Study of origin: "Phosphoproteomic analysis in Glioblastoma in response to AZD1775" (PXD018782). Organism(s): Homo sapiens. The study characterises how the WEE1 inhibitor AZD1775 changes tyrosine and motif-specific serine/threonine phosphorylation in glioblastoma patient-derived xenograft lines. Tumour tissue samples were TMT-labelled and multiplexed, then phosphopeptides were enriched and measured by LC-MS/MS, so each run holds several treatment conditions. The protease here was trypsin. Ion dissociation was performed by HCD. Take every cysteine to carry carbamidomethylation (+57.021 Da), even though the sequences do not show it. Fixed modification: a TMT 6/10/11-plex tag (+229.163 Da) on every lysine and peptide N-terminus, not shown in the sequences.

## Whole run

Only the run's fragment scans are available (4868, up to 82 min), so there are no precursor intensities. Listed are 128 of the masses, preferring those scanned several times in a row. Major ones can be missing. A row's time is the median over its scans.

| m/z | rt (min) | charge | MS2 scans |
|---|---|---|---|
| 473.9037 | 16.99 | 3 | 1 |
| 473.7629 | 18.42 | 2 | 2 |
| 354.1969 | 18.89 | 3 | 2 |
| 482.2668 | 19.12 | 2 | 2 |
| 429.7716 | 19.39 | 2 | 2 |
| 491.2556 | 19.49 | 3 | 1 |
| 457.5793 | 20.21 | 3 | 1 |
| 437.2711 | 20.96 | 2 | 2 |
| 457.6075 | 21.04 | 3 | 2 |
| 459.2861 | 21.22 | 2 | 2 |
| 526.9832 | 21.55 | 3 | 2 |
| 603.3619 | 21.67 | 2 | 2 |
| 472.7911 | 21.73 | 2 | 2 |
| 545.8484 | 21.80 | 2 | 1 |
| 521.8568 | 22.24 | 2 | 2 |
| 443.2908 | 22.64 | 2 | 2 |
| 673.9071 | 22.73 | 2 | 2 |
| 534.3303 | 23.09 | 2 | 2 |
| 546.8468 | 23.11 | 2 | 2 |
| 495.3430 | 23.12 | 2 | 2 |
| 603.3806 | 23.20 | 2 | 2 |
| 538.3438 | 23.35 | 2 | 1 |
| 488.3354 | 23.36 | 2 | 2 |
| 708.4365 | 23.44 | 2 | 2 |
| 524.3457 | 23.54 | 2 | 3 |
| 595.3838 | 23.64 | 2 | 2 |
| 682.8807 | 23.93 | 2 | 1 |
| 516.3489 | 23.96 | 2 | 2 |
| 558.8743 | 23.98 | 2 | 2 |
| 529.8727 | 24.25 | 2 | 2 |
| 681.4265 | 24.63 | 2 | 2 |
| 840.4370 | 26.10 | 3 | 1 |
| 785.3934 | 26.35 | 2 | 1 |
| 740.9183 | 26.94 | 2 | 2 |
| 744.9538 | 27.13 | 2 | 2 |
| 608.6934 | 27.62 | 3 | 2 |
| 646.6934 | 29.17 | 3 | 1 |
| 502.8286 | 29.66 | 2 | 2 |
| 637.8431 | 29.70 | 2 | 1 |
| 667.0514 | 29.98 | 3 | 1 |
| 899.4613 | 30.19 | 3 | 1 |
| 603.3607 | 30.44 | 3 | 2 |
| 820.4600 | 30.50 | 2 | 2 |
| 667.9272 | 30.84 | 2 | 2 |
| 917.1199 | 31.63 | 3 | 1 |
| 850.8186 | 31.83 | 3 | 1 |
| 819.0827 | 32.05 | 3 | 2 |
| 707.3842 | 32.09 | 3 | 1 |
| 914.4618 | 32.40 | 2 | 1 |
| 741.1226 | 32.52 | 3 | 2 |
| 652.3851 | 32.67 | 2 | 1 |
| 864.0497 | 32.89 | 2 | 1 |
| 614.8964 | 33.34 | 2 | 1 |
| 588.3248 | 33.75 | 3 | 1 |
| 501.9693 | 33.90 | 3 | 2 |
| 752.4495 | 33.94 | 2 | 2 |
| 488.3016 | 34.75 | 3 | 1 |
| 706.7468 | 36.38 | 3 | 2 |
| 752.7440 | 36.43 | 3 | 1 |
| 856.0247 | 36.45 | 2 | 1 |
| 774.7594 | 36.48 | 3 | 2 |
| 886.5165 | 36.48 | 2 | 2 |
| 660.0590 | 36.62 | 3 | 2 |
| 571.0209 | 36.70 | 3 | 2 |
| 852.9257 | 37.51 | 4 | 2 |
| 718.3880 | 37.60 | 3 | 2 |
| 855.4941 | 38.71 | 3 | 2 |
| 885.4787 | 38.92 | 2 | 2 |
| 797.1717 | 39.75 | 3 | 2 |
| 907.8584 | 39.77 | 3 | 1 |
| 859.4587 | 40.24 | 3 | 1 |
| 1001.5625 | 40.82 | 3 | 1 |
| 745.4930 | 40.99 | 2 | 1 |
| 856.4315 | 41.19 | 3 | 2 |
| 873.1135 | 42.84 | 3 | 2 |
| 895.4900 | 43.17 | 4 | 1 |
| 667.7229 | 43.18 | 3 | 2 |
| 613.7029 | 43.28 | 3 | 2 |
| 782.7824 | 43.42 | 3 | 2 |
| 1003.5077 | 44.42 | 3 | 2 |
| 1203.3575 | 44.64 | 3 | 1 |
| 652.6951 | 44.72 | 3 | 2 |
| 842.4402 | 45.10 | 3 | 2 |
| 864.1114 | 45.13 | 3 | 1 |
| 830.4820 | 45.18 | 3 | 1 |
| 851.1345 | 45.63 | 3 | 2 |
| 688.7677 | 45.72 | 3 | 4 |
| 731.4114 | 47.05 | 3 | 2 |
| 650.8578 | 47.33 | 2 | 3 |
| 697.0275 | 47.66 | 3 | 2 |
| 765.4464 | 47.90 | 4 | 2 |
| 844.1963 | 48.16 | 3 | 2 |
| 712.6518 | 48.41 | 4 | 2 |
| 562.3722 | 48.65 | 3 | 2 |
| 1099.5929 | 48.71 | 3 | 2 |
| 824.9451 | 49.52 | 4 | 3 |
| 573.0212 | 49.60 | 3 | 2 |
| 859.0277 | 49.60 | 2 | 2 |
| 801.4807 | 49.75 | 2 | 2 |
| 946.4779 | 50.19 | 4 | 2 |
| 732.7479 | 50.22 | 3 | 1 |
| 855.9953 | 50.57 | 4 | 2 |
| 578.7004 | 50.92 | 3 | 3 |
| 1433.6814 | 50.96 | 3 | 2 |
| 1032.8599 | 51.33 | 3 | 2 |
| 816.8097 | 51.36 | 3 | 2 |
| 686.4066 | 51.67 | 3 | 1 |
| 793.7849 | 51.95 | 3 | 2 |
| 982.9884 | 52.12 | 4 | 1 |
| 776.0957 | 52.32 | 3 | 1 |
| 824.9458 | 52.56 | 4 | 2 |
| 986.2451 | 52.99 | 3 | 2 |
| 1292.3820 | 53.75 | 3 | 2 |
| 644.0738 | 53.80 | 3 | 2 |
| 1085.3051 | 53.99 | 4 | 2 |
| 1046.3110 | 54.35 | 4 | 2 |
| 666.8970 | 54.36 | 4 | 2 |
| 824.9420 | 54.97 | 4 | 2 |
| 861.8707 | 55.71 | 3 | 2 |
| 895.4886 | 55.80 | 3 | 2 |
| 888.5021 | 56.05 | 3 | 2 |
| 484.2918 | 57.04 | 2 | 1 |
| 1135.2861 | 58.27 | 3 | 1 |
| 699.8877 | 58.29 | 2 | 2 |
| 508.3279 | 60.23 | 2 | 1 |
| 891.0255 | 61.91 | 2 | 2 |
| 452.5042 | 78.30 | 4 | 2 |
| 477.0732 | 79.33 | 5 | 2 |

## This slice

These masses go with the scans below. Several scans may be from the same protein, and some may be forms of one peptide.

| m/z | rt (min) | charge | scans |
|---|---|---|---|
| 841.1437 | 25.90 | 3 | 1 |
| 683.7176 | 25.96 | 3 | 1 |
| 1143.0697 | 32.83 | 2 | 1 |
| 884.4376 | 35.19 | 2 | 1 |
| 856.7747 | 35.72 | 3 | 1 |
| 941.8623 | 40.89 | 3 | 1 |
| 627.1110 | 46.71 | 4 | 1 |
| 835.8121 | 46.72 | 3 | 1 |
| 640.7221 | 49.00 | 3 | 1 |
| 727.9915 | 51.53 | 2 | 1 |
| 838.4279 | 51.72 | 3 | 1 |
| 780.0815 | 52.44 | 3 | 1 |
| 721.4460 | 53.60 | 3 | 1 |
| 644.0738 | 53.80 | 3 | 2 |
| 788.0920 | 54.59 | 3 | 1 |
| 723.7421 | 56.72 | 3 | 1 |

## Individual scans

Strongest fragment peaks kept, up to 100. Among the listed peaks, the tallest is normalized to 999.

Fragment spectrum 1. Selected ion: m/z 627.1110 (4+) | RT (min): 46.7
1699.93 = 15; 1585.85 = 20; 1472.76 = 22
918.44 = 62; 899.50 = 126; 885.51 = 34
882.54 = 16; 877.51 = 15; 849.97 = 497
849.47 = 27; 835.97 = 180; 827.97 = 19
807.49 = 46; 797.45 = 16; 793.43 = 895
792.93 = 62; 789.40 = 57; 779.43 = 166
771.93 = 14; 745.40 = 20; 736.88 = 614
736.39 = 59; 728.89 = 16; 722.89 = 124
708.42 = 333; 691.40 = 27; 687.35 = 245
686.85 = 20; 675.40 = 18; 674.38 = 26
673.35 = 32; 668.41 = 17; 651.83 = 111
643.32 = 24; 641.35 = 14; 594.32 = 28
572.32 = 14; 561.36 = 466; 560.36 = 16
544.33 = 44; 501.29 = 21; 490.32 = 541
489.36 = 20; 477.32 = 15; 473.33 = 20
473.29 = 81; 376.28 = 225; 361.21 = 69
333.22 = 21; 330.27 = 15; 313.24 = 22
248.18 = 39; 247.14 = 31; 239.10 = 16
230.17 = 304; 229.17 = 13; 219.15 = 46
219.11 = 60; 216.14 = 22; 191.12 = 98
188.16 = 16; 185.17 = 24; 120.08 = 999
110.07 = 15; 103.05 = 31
Peptide: MLAEDELRDAVLLVFANK
Confidence in the match: confident
Source protein: ADP-ribosylation factor 1 (ARF1, P84077) (or a close relative)
Ion assignments:
| m/z | ion |
|---|---|
| 120.08 | imm F |
| 793.43 | b12²⁺ |
| 736.88 | b11²⁺ |
| 490.32 | y2 |
| 849.97 | b13²⁺ |
| 561.36 | y3 |
| 708.42 | y4 |
| 230.17 | whole tag |
| 687.35 | b10²⁺ |
| 376.28 | y1 |
| 899.50 | b14²⁺ |
| 651.83 | b9²⁺ |
| 191.12 | int(FA-CO) |
| 473.29 | y2-NH3 |
| 361.21 | b1 |
| 918.44 | b6 |
| 219.11 | int(FA) |
| 789.40 | b5 |
| 807.49 | y5 |
| 219.15 | int(VF-CO) |
| 544.33 | y3-NH3 |
| 247.14 | int(VF) |
| 594.32 | b8²⁺ |
| 691.40 | y4-NH3 |
| 674.38 | b4 |
| 643.32 | b9-NH3²⁺ |
| 1472.76 | b11 |
| 333.22 | a1 |
| 1585.85 | b12 |

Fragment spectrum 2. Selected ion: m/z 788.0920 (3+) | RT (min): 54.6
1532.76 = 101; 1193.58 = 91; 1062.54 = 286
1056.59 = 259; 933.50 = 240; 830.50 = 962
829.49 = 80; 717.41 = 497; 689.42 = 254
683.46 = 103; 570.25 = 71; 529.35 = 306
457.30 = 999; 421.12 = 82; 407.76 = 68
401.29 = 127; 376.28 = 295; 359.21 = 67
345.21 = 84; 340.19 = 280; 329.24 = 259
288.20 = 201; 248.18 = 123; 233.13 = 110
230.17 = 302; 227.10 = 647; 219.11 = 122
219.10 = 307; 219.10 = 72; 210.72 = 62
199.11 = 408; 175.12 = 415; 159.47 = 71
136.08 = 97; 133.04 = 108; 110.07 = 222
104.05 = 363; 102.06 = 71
Peptide: VQPYLPELMECMLQLLR
Confidence in the match: confident
Source protein: Importin-4 (IPO4, Q8TEX9)
Ion assignments:
| m/z | ion |
|---|---|
| 457.30 | b2 |
| 830.50 | b5 |
| 227.10 | int(PE) |
| 717.41 | b4 |
| 175.12 | y1 |
| 199.11 | int(PE-CO) |
| 104.05 | imm M |
| 529.35 | y4 |
| 230.17 | whole tag |
| 1062.54 | y8 |
| 340.19 | int(LPE) |
| 329.24 | b1 |
| 1056.59 | b7 |
| 689.42 | a4 |
| 933.50 | y7 |
| 288.20 | y2 |
| 401.29 | y3 |
| 133.04 | imm C(cam) |
| 1532.76 | y12 |
| 136.08 | imm Y |
| 1193.58 | y9 |
| 421.12 | int(MEC) |
| 102.06 | imm E |

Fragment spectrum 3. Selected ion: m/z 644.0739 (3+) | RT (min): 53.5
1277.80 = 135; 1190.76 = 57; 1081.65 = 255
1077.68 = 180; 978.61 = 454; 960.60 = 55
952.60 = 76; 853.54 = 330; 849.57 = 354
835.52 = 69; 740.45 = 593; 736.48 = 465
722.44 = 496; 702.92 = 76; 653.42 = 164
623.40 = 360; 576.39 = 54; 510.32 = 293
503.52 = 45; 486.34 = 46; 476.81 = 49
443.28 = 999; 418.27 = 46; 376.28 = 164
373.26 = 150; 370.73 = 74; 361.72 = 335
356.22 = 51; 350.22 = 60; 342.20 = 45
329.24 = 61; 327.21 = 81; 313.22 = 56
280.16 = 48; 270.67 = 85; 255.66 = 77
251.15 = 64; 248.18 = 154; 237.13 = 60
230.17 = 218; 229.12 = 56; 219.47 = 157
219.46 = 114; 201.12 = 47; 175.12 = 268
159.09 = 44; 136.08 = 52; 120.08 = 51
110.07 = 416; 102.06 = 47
Peptide: VNPLSLVEIILHVVR
Confidence in the match: confident
Source protein: 26S proteasome non-ATPase regulatory subunit 13 (PSMD13, Q9UNM6)
Ion assignments:
| m/z | ion |
|---|---|
| 443.28 | b2 |
| 740.45 | b5 |
| 722.44 | b5-H2O |
| 736.48 | y6 |
| 978.61 | y8 |
| 110.07 | imm H |
| 623.40 | y5 |
| 849.57 | y7 |
| 853.54 | b6 |
| 510.32 | y4 |
| 175.12 | y1 |
| 1081.65 | b8 |
| 230.17 | whole tag |
| 1077.68 | y9 |
| 653.42 | b4 |
| 373.26 | y3 |
| 1277.80 | y11 |
| 255.66 | y4²⁺ |
| 952.60 | b7 |
| 835.52 | b6-H2O |
| 251.15 | int(LH) |
| 329.24 | b1 |
| 350.22 | int(LHV) |
| 237.13 | int(HV) |
| 1190.76 | y10 |
| 229.12 | int(VE) |
| 960.60 | y8-H2O |
| 356.22 | int(EII) |
| 102.06 | imm E |
| 201.12 | int(LS) |
| 342.20 | int(LVE) |

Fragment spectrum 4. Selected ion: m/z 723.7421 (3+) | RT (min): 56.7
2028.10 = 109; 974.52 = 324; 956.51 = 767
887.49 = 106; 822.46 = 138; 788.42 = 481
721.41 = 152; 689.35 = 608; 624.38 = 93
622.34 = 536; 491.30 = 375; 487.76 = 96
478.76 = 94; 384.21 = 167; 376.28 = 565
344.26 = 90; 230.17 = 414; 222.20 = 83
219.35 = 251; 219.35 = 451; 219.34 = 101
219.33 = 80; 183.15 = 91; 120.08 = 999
Peptide: CIADVVSLFITVMDK
Confidence in the match: confident
Source protein: Vacuolar protein sorting-associated protein 28 homolog (VPS28, Q9UK41)
Ion assignments:
| m/z | ion |
|---|---|
| 120.08 | imm F |
| 956.51 | b7-H2O |
| 689.35 | b4 |
| 376.28 | y1 |
| 622.34 | y3 |
| 788.42 | b5 |
| 230.17 | whole tag |
| 491.30 | y2 |
| 974.52 | b7 |
| 721.41 | y4 |
| 822.46 | y5 |
| 887.49 | b6 |

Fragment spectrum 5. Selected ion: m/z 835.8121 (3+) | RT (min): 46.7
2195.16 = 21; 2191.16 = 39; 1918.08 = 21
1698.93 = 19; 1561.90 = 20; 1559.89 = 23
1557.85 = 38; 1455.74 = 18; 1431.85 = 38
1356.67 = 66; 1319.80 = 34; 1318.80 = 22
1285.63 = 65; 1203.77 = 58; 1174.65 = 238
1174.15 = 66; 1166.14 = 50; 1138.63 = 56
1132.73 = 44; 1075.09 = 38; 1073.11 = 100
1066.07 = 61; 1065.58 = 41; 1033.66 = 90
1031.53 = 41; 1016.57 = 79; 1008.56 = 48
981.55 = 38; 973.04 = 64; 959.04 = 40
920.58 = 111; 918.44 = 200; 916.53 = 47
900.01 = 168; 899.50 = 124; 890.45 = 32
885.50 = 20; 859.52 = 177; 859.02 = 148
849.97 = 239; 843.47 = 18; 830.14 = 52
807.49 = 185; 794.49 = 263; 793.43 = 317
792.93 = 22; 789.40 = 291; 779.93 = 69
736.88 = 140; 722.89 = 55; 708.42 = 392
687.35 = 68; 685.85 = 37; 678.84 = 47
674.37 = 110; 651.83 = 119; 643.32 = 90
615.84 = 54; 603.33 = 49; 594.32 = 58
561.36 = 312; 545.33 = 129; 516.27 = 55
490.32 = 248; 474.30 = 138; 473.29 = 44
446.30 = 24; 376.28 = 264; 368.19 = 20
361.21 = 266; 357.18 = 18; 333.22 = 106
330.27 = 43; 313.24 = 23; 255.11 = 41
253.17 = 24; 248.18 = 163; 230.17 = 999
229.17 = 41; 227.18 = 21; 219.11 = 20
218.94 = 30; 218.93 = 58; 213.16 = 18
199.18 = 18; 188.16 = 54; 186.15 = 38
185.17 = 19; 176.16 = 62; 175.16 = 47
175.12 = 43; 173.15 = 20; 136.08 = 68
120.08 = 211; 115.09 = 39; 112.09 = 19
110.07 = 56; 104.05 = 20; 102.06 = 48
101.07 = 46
Same neutral mass as scan 1, at another charge and at about the same time. The peaks in common include that scan's b12²⁺, b13²⁺, b14²⁺, y1, y2, y3, y4 and y5.
Peptide: MLAEDELRDAVLLVFANK
Confidence in the match: confident
Source protein: ADP-ribosylation factor 1 (ARF1, P84077) (or a close relative)
Ion assignments:
| m/z | ion |
|---|---|
| 230.17 | whole tag |
| 708.42 | y4 |
| 793.43 | b12²⁺ |
| 561.36 | y3 |
| 789.40 | b5 |
| 361.21 | b1 |
| 376.28 | y1 |
| 794.49 | y12²⁺ |
| 490.32 | y2 |
| 849.97 | b13²⁺ |
| 120.08 | imm F |
| 918.44 | b6 |
| 807.49 | y5 |
| 859.52 | y13²⁺ iso1 |
| 900.01 | b14²⁺ iso1 |
| 859.02 | y13²⁺ |
| 736.88 | b11²⁺ |
| 474.30 | b2 |
| 545.33 | b3 |
| 899.50 | b14²⁺ |
| 651.83 | b9²⁺ |
| 920.58 | y6 |
| 674.37 | b4 |
| 333.22 | a1 |
| 1073.11 | y17²⁺ |
| 1033.66 | y7 |
| 643.32 | b9-NH3²⁺ |
| 1016.57 | y16²⁺ |
| 687.35 | b10²⁺ |
| 1356.67 | b10-NH3 |
| 1285.63 | b9-NH3 |
| 973.04 | b15²⁺ |
| 1066.07 | b17²⁺ iso1 |
| 594.32 | b8²⁺ |
| 1203.77 | y9 |
| 830.14 | p-NH3³⁺ |
| 102.06 | imm E |
| 1008.56 | b16²⁺ |
| 678.84 | b10-NH3²⁺ |
| 916.53 | y14²⁺ |
| 473.29 | y2-NH3 |
| 1132.73 | y8 |
| 1031.53 | b7 |
| 1065.58 | b17²⁺ |
| 1319.80 | y10 iso1 |
| 890.45 | a6 |
| 446.30 | a2 |
| 1318.80 | y10 |
| 227.18 | int(LL) |
| 219.11 | int(FA) |
| 104.05 | imm M |
| 185.17 | int(VL-CO) |
| 112.09 | imm R-NH3 |
| 1698.93 | b13 |
| 213.16 | int(VL) |
| 199.18 | int(LL-CO) |
| 1455.74 | b11-NH3 |

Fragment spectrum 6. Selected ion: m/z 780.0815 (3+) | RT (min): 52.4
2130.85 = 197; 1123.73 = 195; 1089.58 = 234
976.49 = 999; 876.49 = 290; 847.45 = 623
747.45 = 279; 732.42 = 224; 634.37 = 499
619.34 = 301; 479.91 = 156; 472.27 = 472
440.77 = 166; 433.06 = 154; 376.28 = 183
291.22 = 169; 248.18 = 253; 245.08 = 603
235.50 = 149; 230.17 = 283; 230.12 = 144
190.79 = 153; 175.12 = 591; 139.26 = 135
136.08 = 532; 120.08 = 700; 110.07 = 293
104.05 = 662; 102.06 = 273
Peptide: NQFLDELMELEIFLAQR
Confidence in the match: confident
Source protein: CDK5 regulatory subunit-associated protein 3 (CDK5RAP3, Q96JB5)
Ion assignments:
| m/z | ion |
|---|---|
| 976.49 | b6 |
| 120.08 | imm F |
| 104.05 | imm M |
| 847.45 | b5 |
| 245.08 | int(DE) |
| 175.12 | y1 |
| 634.37 | y5 |
| 472.27 | b2 |
| 619.34 | b3 |
| 876.49 | y7 |
| 230.17 | whole tag |
| 747.45 | y6 |
| 102.06 | imm E |
| 1089.58 | b7 |
| 732.42 | b4 |

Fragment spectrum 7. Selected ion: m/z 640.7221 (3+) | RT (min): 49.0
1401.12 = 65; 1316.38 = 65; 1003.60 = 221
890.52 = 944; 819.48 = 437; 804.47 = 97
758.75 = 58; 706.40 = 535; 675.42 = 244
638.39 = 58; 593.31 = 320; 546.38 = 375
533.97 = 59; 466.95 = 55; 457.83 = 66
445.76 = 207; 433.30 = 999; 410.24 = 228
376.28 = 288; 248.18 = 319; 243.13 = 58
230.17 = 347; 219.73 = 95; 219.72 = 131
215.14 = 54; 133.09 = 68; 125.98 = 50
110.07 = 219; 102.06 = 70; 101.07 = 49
Peptide: YAELLAIIEELGK
Confidence in the match: confident
Source protein: Cyclin-dependent kinase 2-associated protein 1 (CDK2AP1, O14519)
Ion assignments:
| m/z | ion |
|---|---|
| 433.30 | y2 |
| 890.52 | b6 |
| 706.40 | b4 |
| 819.48 | b5 |
| 546.38 | y3 |
| 230.17 | whole tag |
| 593.31 | b3 |
| 376.28 | y1 |
| 675.42 | y4 |
| 1003.60 | b7 |
| 804.47 | y5 |
| 102.06 | imm E |
| 243.13 | int(EL) |
| 215.14 | int(EL-CO) |

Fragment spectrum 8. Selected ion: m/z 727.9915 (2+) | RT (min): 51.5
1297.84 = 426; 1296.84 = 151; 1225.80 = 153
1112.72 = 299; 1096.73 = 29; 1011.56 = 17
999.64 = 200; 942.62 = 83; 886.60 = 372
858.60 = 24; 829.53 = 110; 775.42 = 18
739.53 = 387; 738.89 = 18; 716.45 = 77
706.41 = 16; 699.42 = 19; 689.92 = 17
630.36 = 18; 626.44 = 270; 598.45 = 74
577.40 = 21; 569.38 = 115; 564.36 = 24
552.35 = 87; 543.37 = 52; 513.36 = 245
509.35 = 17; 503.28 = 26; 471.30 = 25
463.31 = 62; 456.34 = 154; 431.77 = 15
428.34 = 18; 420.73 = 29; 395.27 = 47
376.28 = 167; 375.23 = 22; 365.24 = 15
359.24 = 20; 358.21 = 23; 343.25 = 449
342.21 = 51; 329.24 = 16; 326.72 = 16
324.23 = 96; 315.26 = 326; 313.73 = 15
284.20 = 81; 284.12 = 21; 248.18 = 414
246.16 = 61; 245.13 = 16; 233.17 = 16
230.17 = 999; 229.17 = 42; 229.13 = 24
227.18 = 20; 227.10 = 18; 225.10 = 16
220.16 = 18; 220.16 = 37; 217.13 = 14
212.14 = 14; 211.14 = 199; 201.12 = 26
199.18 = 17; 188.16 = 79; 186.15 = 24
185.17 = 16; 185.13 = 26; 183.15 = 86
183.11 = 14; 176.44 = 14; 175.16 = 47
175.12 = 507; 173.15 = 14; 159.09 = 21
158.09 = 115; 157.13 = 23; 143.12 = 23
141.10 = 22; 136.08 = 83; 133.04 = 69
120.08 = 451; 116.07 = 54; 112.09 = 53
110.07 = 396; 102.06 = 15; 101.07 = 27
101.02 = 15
Peptide: LLGLLFPLLAR
Confidence in the match: confident
Source protein: Importin-4 (IPO4, Q8TEX9)
Ion assignments:
| m/z | ion |
|---|---|
| 230.17 | whole tag |
| 175.12 | y1 |
| 120.08 | imm F |
| 343.25 | b1 |
| 739.53 | b5 |
| 886.60 | b6 |
| 315.26 | a1 |
| 1112.72 | y10 |
| 626.44 | b4 |
| 513.36 | b3 |
| 999.64 | y9 |
| 211.14 | int(PL) |
| 456.34 | b2 |
| 158.09 | y1-NH3 |
| 569.38 | y5 |
| 829.53 | y7 |
| 324.23 | int(PLL) |
| 552.35 | y5-NH3 |
| 183.15 | int(PL-CO) |
| 942.62 | y8 |
| 284.20 | int(LGL) |
| 716.45 | y6 |
| 598.45 | a4 |
| 246.16 | y2 |
| 112.09 | imm R-NH3 |
| 342.21 | y3-NH3 |
| 395.27 | int(PLLA) |
| 1096.73 | b8 |
| 185.13 | int(LA) |
| 471.30 | int(LLFP) |
| 858.60 | a6 |
| 229.13 | y2-NH3 |
| 157.13 | int(LA-CO) |
| 358.21 | int(LFP) |
| 227.18 | int(LL) |
| 359.24 | y3 |
| 699.42 | y6-NH3 |
| 428.34 | a2 |
| 199.18 | int(LL-CO) |
| 245.13 | int(FP) |
| 217.13 | int(FP-CO) |

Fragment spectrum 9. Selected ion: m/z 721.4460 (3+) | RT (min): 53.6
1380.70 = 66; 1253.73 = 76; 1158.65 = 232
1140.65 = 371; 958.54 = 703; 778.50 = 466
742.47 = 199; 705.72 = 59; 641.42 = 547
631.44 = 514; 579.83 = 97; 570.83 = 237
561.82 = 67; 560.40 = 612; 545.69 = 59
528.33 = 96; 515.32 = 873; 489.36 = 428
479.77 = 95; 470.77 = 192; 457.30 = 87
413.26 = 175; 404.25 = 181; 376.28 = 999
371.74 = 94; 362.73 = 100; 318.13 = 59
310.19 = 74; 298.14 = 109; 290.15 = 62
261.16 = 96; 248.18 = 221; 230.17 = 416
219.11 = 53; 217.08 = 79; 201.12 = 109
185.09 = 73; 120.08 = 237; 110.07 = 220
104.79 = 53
Peptide: VQALTTDISLIFAALK
Confidence in the match: confident
Source protein: La-related protein 1 (LARP1, Q6PKG0)
Ion assignments:
| m/z | ion |
|---|---|
| 376.28 | y1 |
| 958.54 | b7 |
| 560.40 | y3 |
| 641.42 | b4 |
| 631.44 | y4 |
| 778.50 | y5 |
| 489.36 | y2 |
| 230.17 | whole tag |
| 1140.65 | b9-H2O |
| 120.08 | imm F |
| 1158.65 | b9 |
| 742.47 | b5 |
| 201.12 | int(IS) |
| 261.16 | int(IF) |
| 528.33 | b3 |
| 457.30 | b2 |
| 217.08 | int(TD) |
| 1253.73 | b10-H2O |
| 290.15 | int(FAA) |
| 318.13 | int(TTD) |
| 219.11 | int(FA) |

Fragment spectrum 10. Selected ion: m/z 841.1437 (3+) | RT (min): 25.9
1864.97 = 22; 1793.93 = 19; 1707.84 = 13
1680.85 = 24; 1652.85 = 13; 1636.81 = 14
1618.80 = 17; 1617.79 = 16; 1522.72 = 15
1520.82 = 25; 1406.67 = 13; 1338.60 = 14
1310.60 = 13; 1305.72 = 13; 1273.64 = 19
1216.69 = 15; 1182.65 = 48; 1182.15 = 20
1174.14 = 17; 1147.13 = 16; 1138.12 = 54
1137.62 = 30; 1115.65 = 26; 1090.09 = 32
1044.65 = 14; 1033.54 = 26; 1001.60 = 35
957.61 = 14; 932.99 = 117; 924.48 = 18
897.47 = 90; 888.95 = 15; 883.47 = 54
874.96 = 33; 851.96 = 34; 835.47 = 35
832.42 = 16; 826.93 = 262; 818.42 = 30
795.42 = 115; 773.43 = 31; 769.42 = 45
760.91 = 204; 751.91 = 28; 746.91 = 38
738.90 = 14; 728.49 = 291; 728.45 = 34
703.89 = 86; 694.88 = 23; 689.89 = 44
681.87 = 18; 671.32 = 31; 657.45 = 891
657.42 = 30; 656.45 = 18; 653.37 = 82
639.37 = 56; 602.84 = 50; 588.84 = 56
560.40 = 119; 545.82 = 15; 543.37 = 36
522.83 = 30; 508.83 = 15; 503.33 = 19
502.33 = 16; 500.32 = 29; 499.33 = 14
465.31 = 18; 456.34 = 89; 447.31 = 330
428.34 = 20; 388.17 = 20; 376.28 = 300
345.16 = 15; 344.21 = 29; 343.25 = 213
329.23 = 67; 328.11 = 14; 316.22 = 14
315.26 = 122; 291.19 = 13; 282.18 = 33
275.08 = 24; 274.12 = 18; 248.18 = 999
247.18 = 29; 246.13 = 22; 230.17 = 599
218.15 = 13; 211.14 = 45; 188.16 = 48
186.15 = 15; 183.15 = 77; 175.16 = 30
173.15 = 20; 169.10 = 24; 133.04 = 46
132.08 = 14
Peptide: unknown

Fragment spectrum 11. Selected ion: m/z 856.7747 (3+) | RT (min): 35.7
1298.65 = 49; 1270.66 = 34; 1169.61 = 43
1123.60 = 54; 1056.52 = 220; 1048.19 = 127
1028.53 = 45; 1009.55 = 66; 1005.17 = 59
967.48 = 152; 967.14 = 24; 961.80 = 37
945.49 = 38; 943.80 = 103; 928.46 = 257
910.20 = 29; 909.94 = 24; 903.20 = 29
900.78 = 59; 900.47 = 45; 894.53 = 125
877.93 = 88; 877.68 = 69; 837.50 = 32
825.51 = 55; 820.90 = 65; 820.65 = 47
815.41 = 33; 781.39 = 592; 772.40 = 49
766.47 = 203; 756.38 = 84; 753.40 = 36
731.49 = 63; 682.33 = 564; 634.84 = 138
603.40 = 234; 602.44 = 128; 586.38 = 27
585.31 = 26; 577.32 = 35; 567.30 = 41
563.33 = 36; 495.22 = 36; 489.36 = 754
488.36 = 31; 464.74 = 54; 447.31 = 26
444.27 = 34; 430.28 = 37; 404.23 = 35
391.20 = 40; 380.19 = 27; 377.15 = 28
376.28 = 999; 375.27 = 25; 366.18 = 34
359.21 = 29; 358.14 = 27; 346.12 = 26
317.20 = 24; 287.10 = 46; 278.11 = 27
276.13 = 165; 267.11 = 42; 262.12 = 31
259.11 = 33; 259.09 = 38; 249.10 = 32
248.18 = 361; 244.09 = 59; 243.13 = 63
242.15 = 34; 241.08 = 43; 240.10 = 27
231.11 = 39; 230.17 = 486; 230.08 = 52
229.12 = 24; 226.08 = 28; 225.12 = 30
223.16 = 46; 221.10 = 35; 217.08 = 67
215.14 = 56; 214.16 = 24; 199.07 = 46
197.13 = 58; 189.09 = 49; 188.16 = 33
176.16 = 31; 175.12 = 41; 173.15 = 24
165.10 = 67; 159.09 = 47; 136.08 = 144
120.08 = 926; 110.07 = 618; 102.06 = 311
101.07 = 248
Peptide: SSYDVFQLEFNDGAYNIK
Confidence in the match: confident
Source protein: Fascin (FSCN1, Q16658)
Ion assignments:
| m/z | ion |
|---|---|
| 376.28 | y1 |
| 120.08 | imm F |
| 489.36 | y2 |
| 781.39 | b5 |
| 682.33 | b4 |
| 230.17 | whole tag |
| 102.06 | imm E |
| 928.46 | b6 |
| 101.07 | imm Q |
| 603.40 | y3 |
| 1056.52 | b7 |
| 766.47 | y4 |
| 276.13 | int(FQ) |
| 136.08 | imm Y |
| 894.53 | y6 |
| 1009.55 | y7 |
| 243.13 | int(LE) |
| 244.09 | int(DGA) |
| 215.14 | int(LE-CO) |
| 1123.60 | y8 |
| 230.08 | int(ND) |
| 1298.65 | b9 |
| 287.10 | int(NDG) |
| 900.47 | a6 |
| 1028.53 | a7 |
| 1169.61 | b8 |
| 567.30 | b3 |
| 391.20 | int(YNI) |
| 753.40 | a5 |
| 404.23 | b2 |
| 1270.66 | y9 |
| 242.15 | int(QL) |
| 837.50 | y5 |
| 262.12 | int(FN) |
| 225.12 | int(LE-H2O) |
| 377.15 | int(FND) |
| 278.11 | int(YN) |
| 358.14 | int(NDGA) |
| 586.38 | y3-NH3 |
| 317.20 | b1 |
| 214.16 | int(QL-CO) |

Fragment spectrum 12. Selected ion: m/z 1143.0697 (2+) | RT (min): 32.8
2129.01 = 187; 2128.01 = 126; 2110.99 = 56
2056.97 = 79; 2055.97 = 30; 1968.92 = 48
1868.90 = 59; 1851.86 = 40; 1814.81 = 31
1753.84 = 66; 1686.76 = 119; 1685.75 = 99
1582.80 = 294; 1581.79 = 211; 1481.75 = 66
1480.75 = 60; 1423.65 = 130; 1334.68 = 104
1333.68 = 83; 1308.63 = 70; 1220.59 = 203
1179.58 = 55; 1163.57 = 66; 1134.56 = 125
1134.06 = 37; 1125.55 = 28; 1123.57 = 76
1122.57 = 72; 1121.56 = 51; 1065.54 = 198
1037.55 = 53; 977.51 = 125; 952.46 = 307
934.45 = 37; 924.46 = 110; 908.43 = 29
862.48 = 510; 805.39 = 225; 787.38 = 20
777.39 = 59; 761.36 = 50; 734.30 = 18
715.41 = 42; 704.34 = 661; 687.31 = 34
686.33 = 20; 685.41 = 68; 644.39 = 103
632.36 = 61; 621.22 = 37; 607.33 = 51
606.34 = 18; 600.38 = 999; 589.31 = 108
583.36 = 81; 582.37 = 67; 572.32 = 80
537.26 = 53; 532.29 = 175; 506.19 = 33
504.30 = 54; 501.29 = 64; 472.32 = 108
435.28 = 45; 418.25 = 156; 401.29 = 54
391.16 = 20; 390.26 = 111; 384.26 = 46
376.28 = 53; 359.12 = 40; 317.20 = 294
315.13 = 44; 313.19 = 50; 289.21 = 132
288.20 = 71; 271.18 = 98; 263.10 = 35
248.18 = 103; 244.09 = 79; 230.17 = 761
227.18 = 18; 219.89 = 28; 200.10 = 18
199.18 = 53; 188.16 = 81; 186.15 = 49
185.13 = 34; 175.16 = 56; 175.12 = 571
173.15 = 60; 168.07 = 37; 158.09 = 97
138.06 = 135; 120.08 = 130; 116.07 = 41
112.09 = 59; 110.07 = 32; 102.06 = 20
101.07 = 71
Peptide: STNGDTFLGGEDFDQALLR
Confidence in the match: confident
Source protein: Stress-70 protein, mitochondrial (HSPA9, P38646)
Ion assignments:
| m/z | ion |
|---|---|
| 600.38 | y5 |
| 230.17 | whole tag |
| 704.34 | b5 |
| 175.12 | y1 |
| 862.48 | y7 |
| 952.46 | b7 |
| 1582.80 | y14 iso1 |
| 317.20 | b1 |
| 805.39 | b6 |
| 1581.79 | y14 |
| 1220.59 | y11 |
| 1065.54 | b8 |
| 532.29 | b3 |
| 418.25 | b2 |
| 289.21 | a1 |
| 120.08 | imm F |
| 1423.65 | b12 |
| 977.51 | y8 |
| 1134.56 | p-NH3²⁺ |
| 1686.76 | b14 iso1 |
| 390.26 | a2 |
| 924.46 | a7 |
| 589.31 | b4 |
| 472.32 | y4 |
| 1334.68 | y12 iso1 |
| 1685.75 | b14 |
| 271.18 | y2-NH3 |
| 158.09 | y1-NH3 |
| 1333.68 | y12 |
| 583.36 | y5-NH3 |
| 244.09 | int(DQ) |
| 1123.57 | b9 iso1 |
| 1122.57 | b9 |
| 101.07 | imm Q |
| 288.20 | y2 |
| 1308.63 | b11 |
| 1753.84 | y16 |
| 1481.75 | y13 iso1 |
| 1163.57 | y10 |
| 1480.75 | y13 |
| 777.39 | a6 |
| 112.09 | imm R-NH3 |
| 1179.58 | b10 |
| 504.30 | a3 |
| 401.29 | y3 |
| 199.18 | int(LL-CO) |
| 1037.55 | a8 |
| 313.19 | int(QAL) |
| 1968.92 | y18 |
| 384.26 | y3-NH3 |
| 315.13 | int(DQA) |
| 715.41 | y6 |
| 359.12 | int(GGED) |
| 934.45 | y17²⁺ |
| 1134.06 | p-H2O²⁺ |
| 263.10 | int(DF) |
| 687.31 | b5-NH3 |
| 185.13 | int(AL) |
| 506.19 | int(DFDQ) |
| 391.16 | int(FDQ) |
| 102.06 | imm E |
| 787.38 | b6-H2O |
| 686.33 | b5-H2O |
| 200.10 | int(QA) |
| 227.18 | int(LL) |

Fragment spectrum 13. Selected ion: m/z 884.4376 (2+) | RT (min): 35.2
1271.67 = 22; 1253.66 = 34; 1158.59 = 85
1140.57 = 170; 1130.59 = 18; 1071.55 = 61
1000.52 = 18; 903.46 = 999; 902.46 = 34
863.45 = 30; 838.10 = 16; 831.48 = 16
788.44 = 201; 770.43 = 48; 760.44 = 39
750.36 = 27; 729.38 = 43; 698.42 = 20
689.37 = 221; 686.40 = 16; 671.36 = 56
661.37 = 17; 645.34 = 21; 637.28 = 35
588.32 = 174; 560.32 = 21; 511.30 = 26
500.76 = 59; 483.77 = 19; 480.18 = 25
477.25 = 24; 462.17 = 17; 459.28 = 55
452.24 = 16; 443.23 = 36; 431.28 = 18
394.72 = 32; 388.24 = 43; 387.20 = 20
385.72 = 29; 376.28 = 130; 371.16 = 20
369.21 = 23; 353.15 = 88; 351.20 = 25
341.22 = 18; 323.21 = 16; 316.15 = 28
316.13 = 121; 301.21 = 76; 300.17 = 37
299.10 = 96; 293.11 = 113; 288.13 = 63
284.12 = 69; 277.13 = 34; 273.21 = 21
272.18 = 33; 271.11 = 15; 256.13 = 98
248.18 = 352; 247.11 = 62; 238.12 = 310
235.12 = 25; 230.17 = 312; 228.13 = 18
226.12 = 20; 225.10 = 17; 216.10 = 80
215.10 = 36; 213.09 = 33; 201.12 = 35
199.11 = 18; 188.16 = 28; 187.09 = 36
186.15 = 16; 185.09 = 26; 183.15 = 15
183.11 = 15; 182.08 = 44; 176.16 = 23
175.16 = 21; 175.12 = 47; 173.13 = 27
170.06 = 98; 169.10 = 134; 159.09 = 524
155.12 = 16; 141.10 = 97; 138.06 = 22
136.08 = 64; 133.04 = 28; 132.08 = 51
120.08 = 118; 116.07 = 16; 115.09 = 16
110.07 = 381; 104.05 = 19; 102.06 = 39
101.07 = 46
Peptide: ASAETVDPASLWEY
Confidence in the match: confident
Source protein: Fascin (FSCN1, Q16658)
Ion assignments:
| m/z | ion |
|---|---|
| 903.46 | b7 |
| 159.09 | imm W |
| 230.17 | whole tag |
| 238.12 | int(PAS-H2O) |
| 689.37 | b5 |
| 788.44 | b6 |
| 588.32 | b4 |
| 1140.57 | b10-H2O |
| 169.10 | int(PA) |
| 316.13 | int(WE) |
| 293.11 | y2-H2O |
| 256.13 | int(PAS) |
| 141.10 | int(PA-CO) |
| 1158.59 | b10 |
| 301.21 | b1 |
| 284.12 | int(DPA) |
| 136.08 | imm Y |
| 288.13 | int(WE-CO) |
| 1071.55 | b9 |
| 671.36 | b5-H2O |
| 459.28 | b3 |
| 770.43 | b6-H2O |
| 182.08 | y1 |
| 388.24 | b2 |
| 102.06 | imm E |
| 760.44 | a6 |
| 300.17 | int(LW) |
| 215.10 | int(VD) |
| 201.12 | int(TV) |
| 1253.66 | b11-H2O |
| 272.18 | int(LW-CO) |
| 213.09 | int(DP) |
| 316.15 | int(TVD) |
| 173.13 | int(TV-CO) |
| 185.09 | int(DP-CO) |
| 369.21 | int(PASL) |
| 1271.67 | b11 |
| 560.32 | a4 |
| 273.21 | a1 |
| 387.20 | int(SLW) |
| 371.16 | int(DPAS) |
| 1000.52 | b8 |
| 431.28 | a3 |
| 1130.59 | a10 |
| 661.37 | a5 |
| 183.11 | int(TV-H2O) |

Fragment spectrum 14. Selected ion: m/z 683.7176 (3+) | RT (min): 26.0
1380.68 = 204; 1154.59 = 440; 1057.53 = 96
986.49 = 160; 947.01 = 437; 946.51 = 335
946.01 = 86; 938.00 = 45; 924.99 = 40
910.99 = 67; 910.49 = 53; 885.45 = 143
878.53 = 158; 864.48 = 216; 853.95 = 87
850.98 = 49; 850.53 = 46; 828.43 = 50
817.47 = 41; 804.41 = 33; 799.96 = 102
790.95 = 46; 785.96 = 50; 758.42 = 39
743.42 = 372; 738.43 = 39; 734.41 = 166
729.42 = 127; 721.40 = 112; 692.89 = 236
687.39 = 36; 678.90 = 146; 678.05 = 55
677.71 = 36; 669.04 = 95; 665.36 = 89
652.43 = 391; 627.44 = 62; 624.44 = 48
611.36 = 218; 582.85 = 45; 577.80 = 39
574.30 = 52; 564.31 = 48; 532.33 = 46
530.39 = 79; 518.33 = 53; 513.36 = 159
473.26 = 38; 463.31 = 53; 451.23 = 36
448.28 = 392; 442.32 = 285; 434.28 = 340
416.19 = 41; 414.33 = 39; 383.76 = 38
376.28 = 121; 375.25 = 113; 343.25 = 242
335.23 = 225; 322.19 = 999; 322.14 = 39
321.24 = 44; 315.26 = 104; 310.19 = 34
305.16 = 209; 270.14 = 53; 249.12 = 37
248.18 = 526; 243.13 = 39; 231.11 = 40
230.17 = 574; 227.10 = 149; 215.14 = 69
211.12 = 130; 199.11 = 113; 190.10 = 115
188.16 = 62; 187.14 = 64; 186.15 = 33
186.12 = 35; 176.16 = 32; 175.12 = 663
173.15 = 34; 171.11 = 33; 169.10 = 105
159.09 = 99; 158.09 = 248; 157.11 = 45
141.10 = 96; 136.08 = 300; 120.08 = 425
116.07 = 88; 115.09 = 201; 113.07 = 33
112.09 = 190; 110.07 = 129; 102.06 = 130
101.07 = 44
Peptide: LVARPEPATGYTLEFR
Confidence in the match: confident
Source protein: Fascin (FSCN1, Q16658)
Ion assignments:
| m/z | ion |
|---|---|
| 322.19 | y2 |
| 175.12 | y1 |
| 230.17 | whole tag |
| 1154.59 | y10 |
| 120.08 | imm F |
| 448.28 | b6²⁺ |
| 652.43 | b4-NH3 |
| 743.42 | b12²⁺ |
| 136.08 | imm Y |
| 442.32 | b2 |
| 158.09 | y1-NH3 |
| 343.25 | b1 |
| 692.89 | b11²⁺ |
| 335.23 | b4²⁺ |
| 611.36 | b10²⁺ |
| 864.48 | b14²⁺ |
| 305.16 | y2-NH3 |
| 1380.68 | y12 |
| 112.09 | imm R-NH3 |
| 734.41 | b12-H2O²⁺ |
| 986.49 | y8 |
| 513.36 | b3 |
| 878.53 | b6-NH3 |
| 227.10 | int(PE) |
| 885.45 | y7 |
| 102.06 | imm E |
| 199.11 | int(PE-CO) |
| 375.25 | b5-NH3²⁺ |
| 169.10 | int(PA) |
| 315.26 | a1 |
| 799.96 | b13²⁺ |
| 141.10 | int(PA-CO) |
| 1057.53 | y9 |
| 665.36 | y5 |
| 853.95 | y15²⁺ |
| 215.14 | int(TL) |
| 187.14 | int(TL-CO) |
| 678.05 | p-NH3³⁺ |
| 270.14 | int(PAT) |
| 828.43 | y6 |
| 564.31 | y4 |
| 532.33 | b8²⁺ |
| 790.95 | b13-H2O²⁺ |
| 582.85 | b9²⁺ |
| 157.11 | y1-H2O |
| 243.13 | int(LE) |
| 577.80 | y10²⁺ |
| 414.33 | a2 |
| 322.14 | int(TGY) |
| 383.76 | b5²⁺ |
| 451.23 | y3 |
| 677.71 | p-H2O³⁺ |
| 804.41 | y14²⁺ |
| 171.11 | int(VA) |

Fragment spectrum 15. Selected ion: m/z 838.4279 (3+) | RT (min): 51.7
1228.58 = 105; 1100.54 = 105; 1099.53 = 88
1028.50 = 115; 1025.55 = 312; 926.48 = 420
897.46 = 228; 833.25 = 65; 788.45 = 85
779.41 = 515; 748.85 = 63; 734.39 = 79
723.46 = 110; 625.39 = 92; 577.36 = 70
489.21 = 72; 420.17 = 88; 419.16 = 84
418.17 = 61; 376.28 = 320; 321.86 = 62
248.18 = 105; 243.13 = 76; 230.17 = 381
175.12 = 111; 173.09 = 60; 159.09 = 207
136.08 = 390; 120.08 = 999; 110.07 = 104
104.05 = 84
Peptide: SIFSDFVFLEAMYNQGFIR
Confidence in the match: confident
Source protein: NADH dehydrogenase [ubiquinone] 1 alpha subcomplex subunit 10, mitochondrial (NDUFA10, O95299)
Ion assignments:
| m/z | ion |
|---|---|
| 120.08 | imm F |
| 779.41 | b5 |
| 926.48 | b6 |
| 136.08 | imm Y |
| 230.17 | whole tag |
| 1025.55 | b7 |
| 897.46 | y7 |
| 1028.50 | y8 |
| 175.12 | y1 |
| 1228.58 | y10 |
| 1100.54 | y9 iso1 |
| 1099.53 | y9 |
| 104.05 | imm M |
| 734.39 | y6 |
| 243.13 | int(LE) |
| 577.36 | b3 |

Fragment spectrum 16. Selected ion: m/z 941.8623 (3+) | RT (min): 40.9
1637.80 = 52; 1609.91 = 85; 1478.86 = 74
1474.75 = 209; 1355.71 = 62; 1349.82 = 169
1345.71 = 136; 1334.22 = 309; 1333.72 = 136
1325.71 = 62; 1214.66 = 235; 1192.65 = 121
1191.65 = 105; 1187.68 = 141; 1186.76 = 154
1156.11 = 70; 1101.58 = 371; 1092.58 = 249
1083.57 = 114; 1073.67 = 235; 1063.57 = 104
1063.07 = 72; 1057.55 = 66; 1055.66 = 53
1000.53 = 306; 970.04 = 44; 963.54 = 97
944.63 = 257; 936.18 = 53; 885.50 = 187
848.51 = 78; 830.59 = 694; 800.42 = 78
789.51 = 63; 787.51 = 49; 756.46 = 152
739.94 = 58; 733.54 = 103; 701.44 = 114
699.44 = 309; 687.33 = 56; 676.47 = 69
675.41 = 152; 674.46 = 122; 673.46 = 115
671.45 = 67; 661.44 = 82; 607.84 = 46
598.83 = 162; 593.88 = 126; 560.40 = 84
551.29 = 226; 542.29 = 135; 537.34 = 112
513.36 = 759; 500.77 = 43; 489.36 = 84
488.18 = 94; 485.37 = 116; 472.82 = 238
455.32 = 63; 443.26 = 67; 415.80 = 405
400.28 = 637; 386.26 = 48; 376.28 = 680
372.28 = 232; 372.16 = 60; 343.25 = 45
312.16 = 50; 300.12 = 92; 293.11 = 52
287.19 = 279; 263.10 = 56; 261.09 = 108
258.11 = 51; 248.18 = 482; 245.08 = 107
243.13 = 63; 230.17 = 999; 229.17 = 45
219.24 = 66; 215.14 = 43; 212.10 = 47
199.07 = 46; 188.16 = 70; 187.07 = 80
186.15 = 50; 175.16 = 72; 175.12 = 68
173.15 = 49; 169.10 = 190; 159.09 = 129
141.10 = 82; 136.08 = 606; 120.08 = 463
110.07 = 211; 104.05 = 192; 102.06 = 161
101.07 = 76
Peptide: GIIWGEDTLMEYLENPKK
Confidence in the match: confident
Source protein: Cytochrome c (CYCS, P99999)
Ion assignments:
| m/z | ion |
|---|---|
| 230.17 | whole tag |
| 513.36 | b3 |
| 830.59 | y3 |
| 376.28 | y1 |
| 400.28 | b2 |
| 136.08 | imm Y |
| 415.80 | y3²⁺ |
| 1101.58 | b8 |
| 699.44 | b4 |
| 1000.53 | b7 |
| 287.19 | b1 |
| 944.63 | y4 |
| 472.82 | y4²⁺ |
| 1214.66 | b9 |
| 1073.67 | y5 |
| 372.28 | a2 |
| 1474.75 | b11 |
| 104.05 | imm M |
| 885.50 | b6 |
| 1349.82 | y7 |
| 102.06 | imm E |
| 1186.76 | y6 |
| 756.46 | b5 |
| 675.41 | y7²⁺ |
| 1345.71 | b10 |
| 159.09 | imm W |
| 593.88 | y6²⁺ |
| 485.37 | a3 |
| 1083.57 | b8-H2O |
| 537.34 | y5²⁺ |
| 261.09 | int(ME) |
| 245.08 | int(ED) |
| 1063.57 | y14²⁺ iso1 |
| 733.54 | y2 |
| 488.18 | int(WGED) |
| 1609.91 | y9 |
| 187.07 | int(GE) |
| 1478.86 | y8 |
| 1063.07 | y14²⁺ |
| 1156.11 | y15²⁺ |
| 671.45 | a4 |
| 243.13 | int(LE) |
| 455.32 | int(PK) |
| 739.94 | y8²⁺ |
| 936.18 | p-NH3³⁺ |
| 1055.66 | y5-H2O |
| 1637.80 | b12 |
| 293.11 | int(EY) |
| 212.10 | int(NP) |
| 970.04 | y12²⁺ |
| 215.14 | int(TL) |

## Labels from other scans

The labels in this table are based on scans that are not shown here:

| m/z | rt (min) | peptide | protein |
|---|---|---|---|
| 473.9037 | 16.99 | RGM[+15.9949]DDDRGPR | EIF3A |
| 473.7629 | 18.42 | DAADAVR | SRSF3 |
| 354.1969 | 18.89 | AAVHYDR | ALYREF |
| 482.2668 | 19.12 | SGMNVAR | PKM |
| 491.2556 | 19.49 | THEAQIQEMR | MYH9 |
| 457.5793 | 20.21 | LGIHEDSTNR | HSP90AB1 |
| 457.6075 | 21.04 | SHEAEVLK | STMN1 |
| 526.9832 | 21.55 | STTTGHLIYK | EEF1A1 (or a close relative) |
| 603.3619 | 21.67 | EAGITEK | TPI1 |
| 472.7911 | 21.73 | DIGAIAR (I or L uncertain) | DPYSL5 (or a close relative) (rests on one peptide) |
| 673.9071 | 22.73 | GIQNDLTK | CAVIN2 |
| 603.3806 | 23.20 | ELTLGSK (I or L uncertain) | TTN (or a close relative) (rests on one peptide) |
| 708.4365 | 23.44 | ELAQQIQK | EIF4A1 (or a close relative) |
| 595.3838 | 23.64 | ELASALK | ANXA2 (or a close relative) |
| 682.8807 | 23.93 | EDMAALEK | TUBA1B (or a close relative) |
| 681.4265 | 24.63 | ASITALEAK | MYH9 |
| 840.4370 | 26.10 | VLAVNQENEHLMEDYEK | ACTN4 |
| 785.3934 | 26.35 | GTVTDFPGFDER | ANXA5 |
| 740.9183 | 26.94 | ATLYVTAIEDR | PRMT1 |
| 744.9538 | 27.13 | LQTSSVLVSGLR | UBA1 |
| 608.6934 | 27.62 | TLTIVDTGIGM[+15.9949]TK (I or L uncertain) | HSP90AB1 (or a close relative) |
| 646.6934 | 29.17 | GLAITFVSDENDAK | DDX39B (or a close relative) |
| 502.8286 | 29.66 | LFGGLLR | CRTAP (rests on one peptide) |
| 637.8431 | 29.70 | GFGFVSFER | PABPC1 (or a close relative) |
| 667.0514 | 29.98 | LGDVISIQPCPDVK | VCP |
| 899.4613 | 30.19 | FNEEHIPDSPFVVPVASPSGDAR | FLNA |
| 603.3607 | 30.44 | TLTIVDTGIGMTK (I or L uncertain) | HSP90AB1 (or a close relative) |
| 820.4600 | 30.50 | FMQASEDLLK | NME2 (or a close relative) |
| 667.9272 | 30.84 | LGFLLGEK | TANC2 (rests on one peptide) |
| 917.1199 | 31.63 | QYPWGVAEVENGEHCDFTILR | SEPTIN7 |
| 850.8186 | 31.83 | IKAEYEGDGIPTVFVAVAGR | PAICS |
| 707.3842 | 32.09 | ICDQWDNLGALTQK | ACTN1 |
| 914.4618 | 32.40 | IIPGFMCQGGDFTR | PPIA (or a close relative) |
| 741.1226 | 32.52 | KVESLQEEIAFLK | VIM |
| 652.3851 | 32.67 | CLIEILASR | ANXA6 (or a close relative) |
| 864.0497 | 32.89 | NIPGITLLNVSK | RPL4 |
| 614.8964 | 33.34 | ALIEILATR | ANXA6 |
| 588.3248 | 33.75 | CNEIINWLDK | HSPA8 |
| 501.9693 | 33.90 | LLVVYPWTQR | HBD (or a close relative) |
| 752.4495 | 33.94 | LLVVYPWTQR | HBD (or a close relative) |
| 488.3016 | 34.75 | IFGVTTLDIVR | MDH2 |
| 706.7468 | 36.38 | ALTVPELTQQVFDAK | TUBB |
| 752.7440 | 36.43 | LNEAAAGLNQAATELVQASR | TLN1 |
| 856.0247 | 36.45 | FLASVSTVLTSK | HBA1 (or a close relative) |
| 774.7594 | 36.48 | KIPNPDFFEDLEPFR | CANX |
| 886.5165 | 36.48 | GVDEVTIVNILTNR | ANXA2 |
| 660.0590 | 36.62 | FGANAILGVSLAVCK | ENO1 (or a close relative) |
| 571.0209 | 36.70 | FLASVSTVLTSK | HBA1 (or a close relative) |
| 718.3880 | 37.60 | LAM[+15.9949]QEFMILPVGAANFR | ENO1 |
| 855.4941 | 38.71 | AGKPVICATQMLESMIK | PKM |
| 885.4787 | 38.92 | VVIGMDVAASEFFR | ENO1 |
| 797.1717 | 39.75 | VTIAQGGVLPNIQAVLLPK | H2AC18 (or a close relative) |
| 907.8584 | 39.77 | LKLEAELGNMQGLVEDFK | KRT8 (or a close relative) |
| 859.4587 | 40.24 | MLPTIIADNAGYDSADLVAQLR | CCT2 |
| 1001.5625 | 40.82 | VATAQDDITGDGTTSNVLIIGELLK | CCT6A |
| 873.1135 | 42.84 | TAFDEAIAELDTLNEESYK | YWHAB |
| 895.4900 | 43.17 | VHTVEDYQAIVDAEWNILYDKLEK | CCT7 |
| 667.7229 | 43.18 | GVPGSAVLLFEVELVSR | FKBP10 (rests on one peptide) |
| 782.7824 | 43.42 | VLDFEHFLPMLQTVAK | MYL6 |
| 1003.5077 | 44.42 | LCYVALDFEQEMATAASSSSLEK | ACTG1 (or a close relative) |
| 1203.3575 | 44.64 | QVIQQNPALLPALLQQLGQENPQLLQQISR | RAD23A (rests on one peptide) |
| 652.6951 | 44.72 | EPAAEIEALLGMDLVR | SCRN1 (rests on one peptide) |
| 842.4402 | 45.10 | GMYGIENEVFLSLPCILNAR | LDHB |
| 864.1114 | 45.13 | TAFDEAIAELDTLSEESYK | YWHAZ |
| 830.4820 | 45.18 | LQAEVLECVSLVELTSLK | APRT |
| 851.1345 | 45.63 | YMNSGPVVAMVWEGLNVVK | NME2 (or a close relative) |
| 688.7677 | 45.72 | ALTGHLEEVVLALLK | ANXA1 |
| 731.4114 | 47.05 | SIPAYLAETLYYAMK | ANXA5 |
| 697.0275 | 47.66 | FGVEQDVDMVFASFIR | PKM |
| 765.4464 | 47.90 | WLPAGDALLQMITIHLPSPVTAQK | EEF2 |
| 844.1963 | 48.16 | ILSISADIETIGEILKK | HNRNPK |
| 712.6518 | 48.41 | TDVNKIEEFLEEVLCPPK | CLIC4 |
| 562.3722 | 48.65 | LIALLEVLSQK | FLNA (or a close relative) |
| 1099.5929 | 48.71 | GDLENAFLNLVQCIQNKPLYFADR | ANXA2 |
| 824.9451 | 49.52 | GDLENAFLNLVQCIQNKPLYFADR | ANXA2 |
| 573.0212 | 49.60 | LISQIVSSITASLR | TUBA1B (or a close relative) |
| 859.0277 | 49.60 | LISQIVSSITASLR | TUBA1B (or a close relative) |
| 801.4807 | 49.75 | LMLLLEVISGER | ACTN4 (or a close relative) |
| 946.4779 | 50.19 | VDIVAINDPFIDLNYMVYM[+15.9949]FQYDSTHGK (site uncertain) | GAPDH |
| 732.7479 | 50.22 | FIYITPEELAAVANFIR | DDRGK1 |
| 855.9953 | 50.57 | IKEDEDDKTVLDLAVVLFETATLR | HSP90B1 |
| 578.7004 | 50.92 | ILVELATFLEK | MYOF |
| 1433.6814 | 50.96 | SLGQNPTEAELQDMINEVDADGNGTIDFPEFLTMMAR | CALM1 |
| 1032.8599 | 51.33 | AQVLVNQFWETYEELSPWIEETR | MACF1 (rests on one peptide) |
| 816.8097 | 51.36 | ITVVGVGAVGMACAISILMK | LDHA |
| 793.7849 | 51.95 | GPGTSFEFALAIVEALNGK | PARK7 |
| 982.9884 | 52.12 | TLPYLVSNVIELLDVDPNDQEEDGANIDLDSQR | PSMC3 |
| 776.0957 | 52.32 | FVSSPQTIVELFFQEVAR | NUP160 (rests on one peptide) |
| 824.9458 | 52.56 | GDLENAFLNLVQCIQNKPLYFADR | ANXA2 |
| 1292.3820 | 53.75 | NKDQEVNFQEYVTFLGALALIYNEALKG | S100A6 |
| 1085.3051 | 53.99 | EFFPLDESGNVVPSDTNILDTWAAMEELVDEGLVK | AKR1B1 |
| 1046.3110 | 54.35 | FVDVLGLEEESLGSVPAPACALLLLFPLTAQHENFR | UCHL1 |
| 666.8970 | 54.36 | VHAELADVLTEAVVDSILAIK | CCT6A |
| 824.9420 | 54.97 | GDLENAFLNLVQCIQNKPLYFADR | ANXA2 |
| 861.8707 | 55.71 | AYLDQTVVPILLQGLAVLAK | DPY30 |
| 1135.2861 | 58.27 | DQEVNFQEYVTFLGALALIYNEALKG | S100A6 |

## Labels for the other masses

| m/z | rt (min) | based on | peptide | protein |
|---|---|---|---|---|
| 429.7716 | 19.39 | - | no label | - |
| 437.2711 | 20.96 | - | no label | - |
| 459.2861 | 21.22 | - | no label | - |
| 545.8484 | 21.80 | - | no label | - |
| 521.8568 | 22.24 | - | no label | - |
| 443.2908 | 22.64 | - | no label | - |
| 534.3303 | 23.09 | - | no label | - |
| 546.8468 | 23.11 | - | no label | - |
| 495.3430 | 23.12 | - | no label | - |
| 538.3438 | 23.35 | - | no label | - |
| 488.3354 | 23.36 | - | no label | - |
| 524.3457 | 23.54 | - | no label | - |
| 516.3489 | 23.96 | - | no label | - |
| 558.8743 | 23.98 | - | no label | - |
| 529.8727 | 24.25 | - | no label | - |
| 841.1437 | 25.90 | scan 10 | no label | - |
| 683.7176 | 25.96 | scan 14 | LVARPEPATGYTLEFR | FSCN1 |
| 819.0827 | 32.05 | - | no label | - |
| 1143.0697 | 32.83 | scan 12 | STNGDTFLGGEDFDQALLR | HSPA9 |
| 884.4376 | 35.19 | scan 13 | ASAETVDPASLWEY | FSCN1 |
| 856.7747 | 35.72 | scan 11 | SSYDVFQLEFNDGAYNIK | FSCN1 |
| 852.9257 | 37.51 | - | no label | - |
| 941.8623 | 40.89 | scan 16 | GIIWGEDTLMEYLENPKK | CYCS |
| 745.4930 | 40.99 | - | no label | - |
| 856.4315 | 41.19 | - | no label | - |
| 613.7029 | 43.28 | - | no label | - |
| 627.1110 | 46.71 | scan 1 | MLAEDELRDAVLLVFANK | ARF1 (or a close relative) |
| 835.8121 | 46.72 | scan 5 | MLAEDELRDAVLLVFANK | ARF1 (or a close relative) |
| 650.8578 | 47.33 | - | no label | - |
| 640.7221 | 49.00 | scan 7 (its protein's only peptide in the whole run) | YAELLAIIEELGK | CDK2AP1 (rests on one peptide) |
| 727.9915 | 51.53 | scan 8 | LLGLLFPLLAR | IPO4 |
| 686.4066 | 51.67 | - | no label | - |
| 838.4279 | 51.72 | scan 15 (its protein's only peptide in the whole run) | SIFSDFVFLEAMYNQGFIR | NDUFA10 (rests on one peptide) |
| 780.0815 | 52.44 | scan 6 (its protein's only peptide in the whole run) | NQFLDELMELEIFLAQR | CDK5RAP3 (rests on one peptide) |
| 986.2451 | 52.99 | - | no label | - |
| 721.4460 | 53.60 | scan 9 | VQALTTDISLIFAALK | LARP1 |
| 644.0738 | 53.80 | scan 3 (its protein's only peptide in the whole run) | VNPLSLVEIILHVVR | PSMD13 (rests on one peptide) |
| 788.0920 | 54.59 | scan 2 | VQPYLPELMECMLQLLR | IPO4 |
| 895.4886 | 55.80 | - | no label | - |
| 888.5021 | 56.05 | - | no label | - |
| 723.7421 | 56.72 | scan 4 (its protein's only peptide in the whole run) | CIADVVSLFITVMDK | VPS28 (rests on one peptide) |
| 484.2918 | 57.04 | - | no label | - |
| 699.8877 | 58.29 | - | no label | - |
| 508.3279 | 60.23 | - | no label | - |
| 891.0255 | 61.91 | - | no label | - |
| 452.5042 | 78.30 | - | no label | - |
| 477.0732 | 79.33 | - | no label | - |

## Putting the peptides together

- Scans 2 and 8: 2 peptides of Importin-4 (IPO4, Q8TEX9). These scans cover residues 473-489 and 941-951 of its 1081 residues.
- Scans 11, 13 and 14: 3 peptides of Fascin (FSCN1, Q16658). These scans cover residues 202-217, 409-426 and 480-493 of its 493 residues.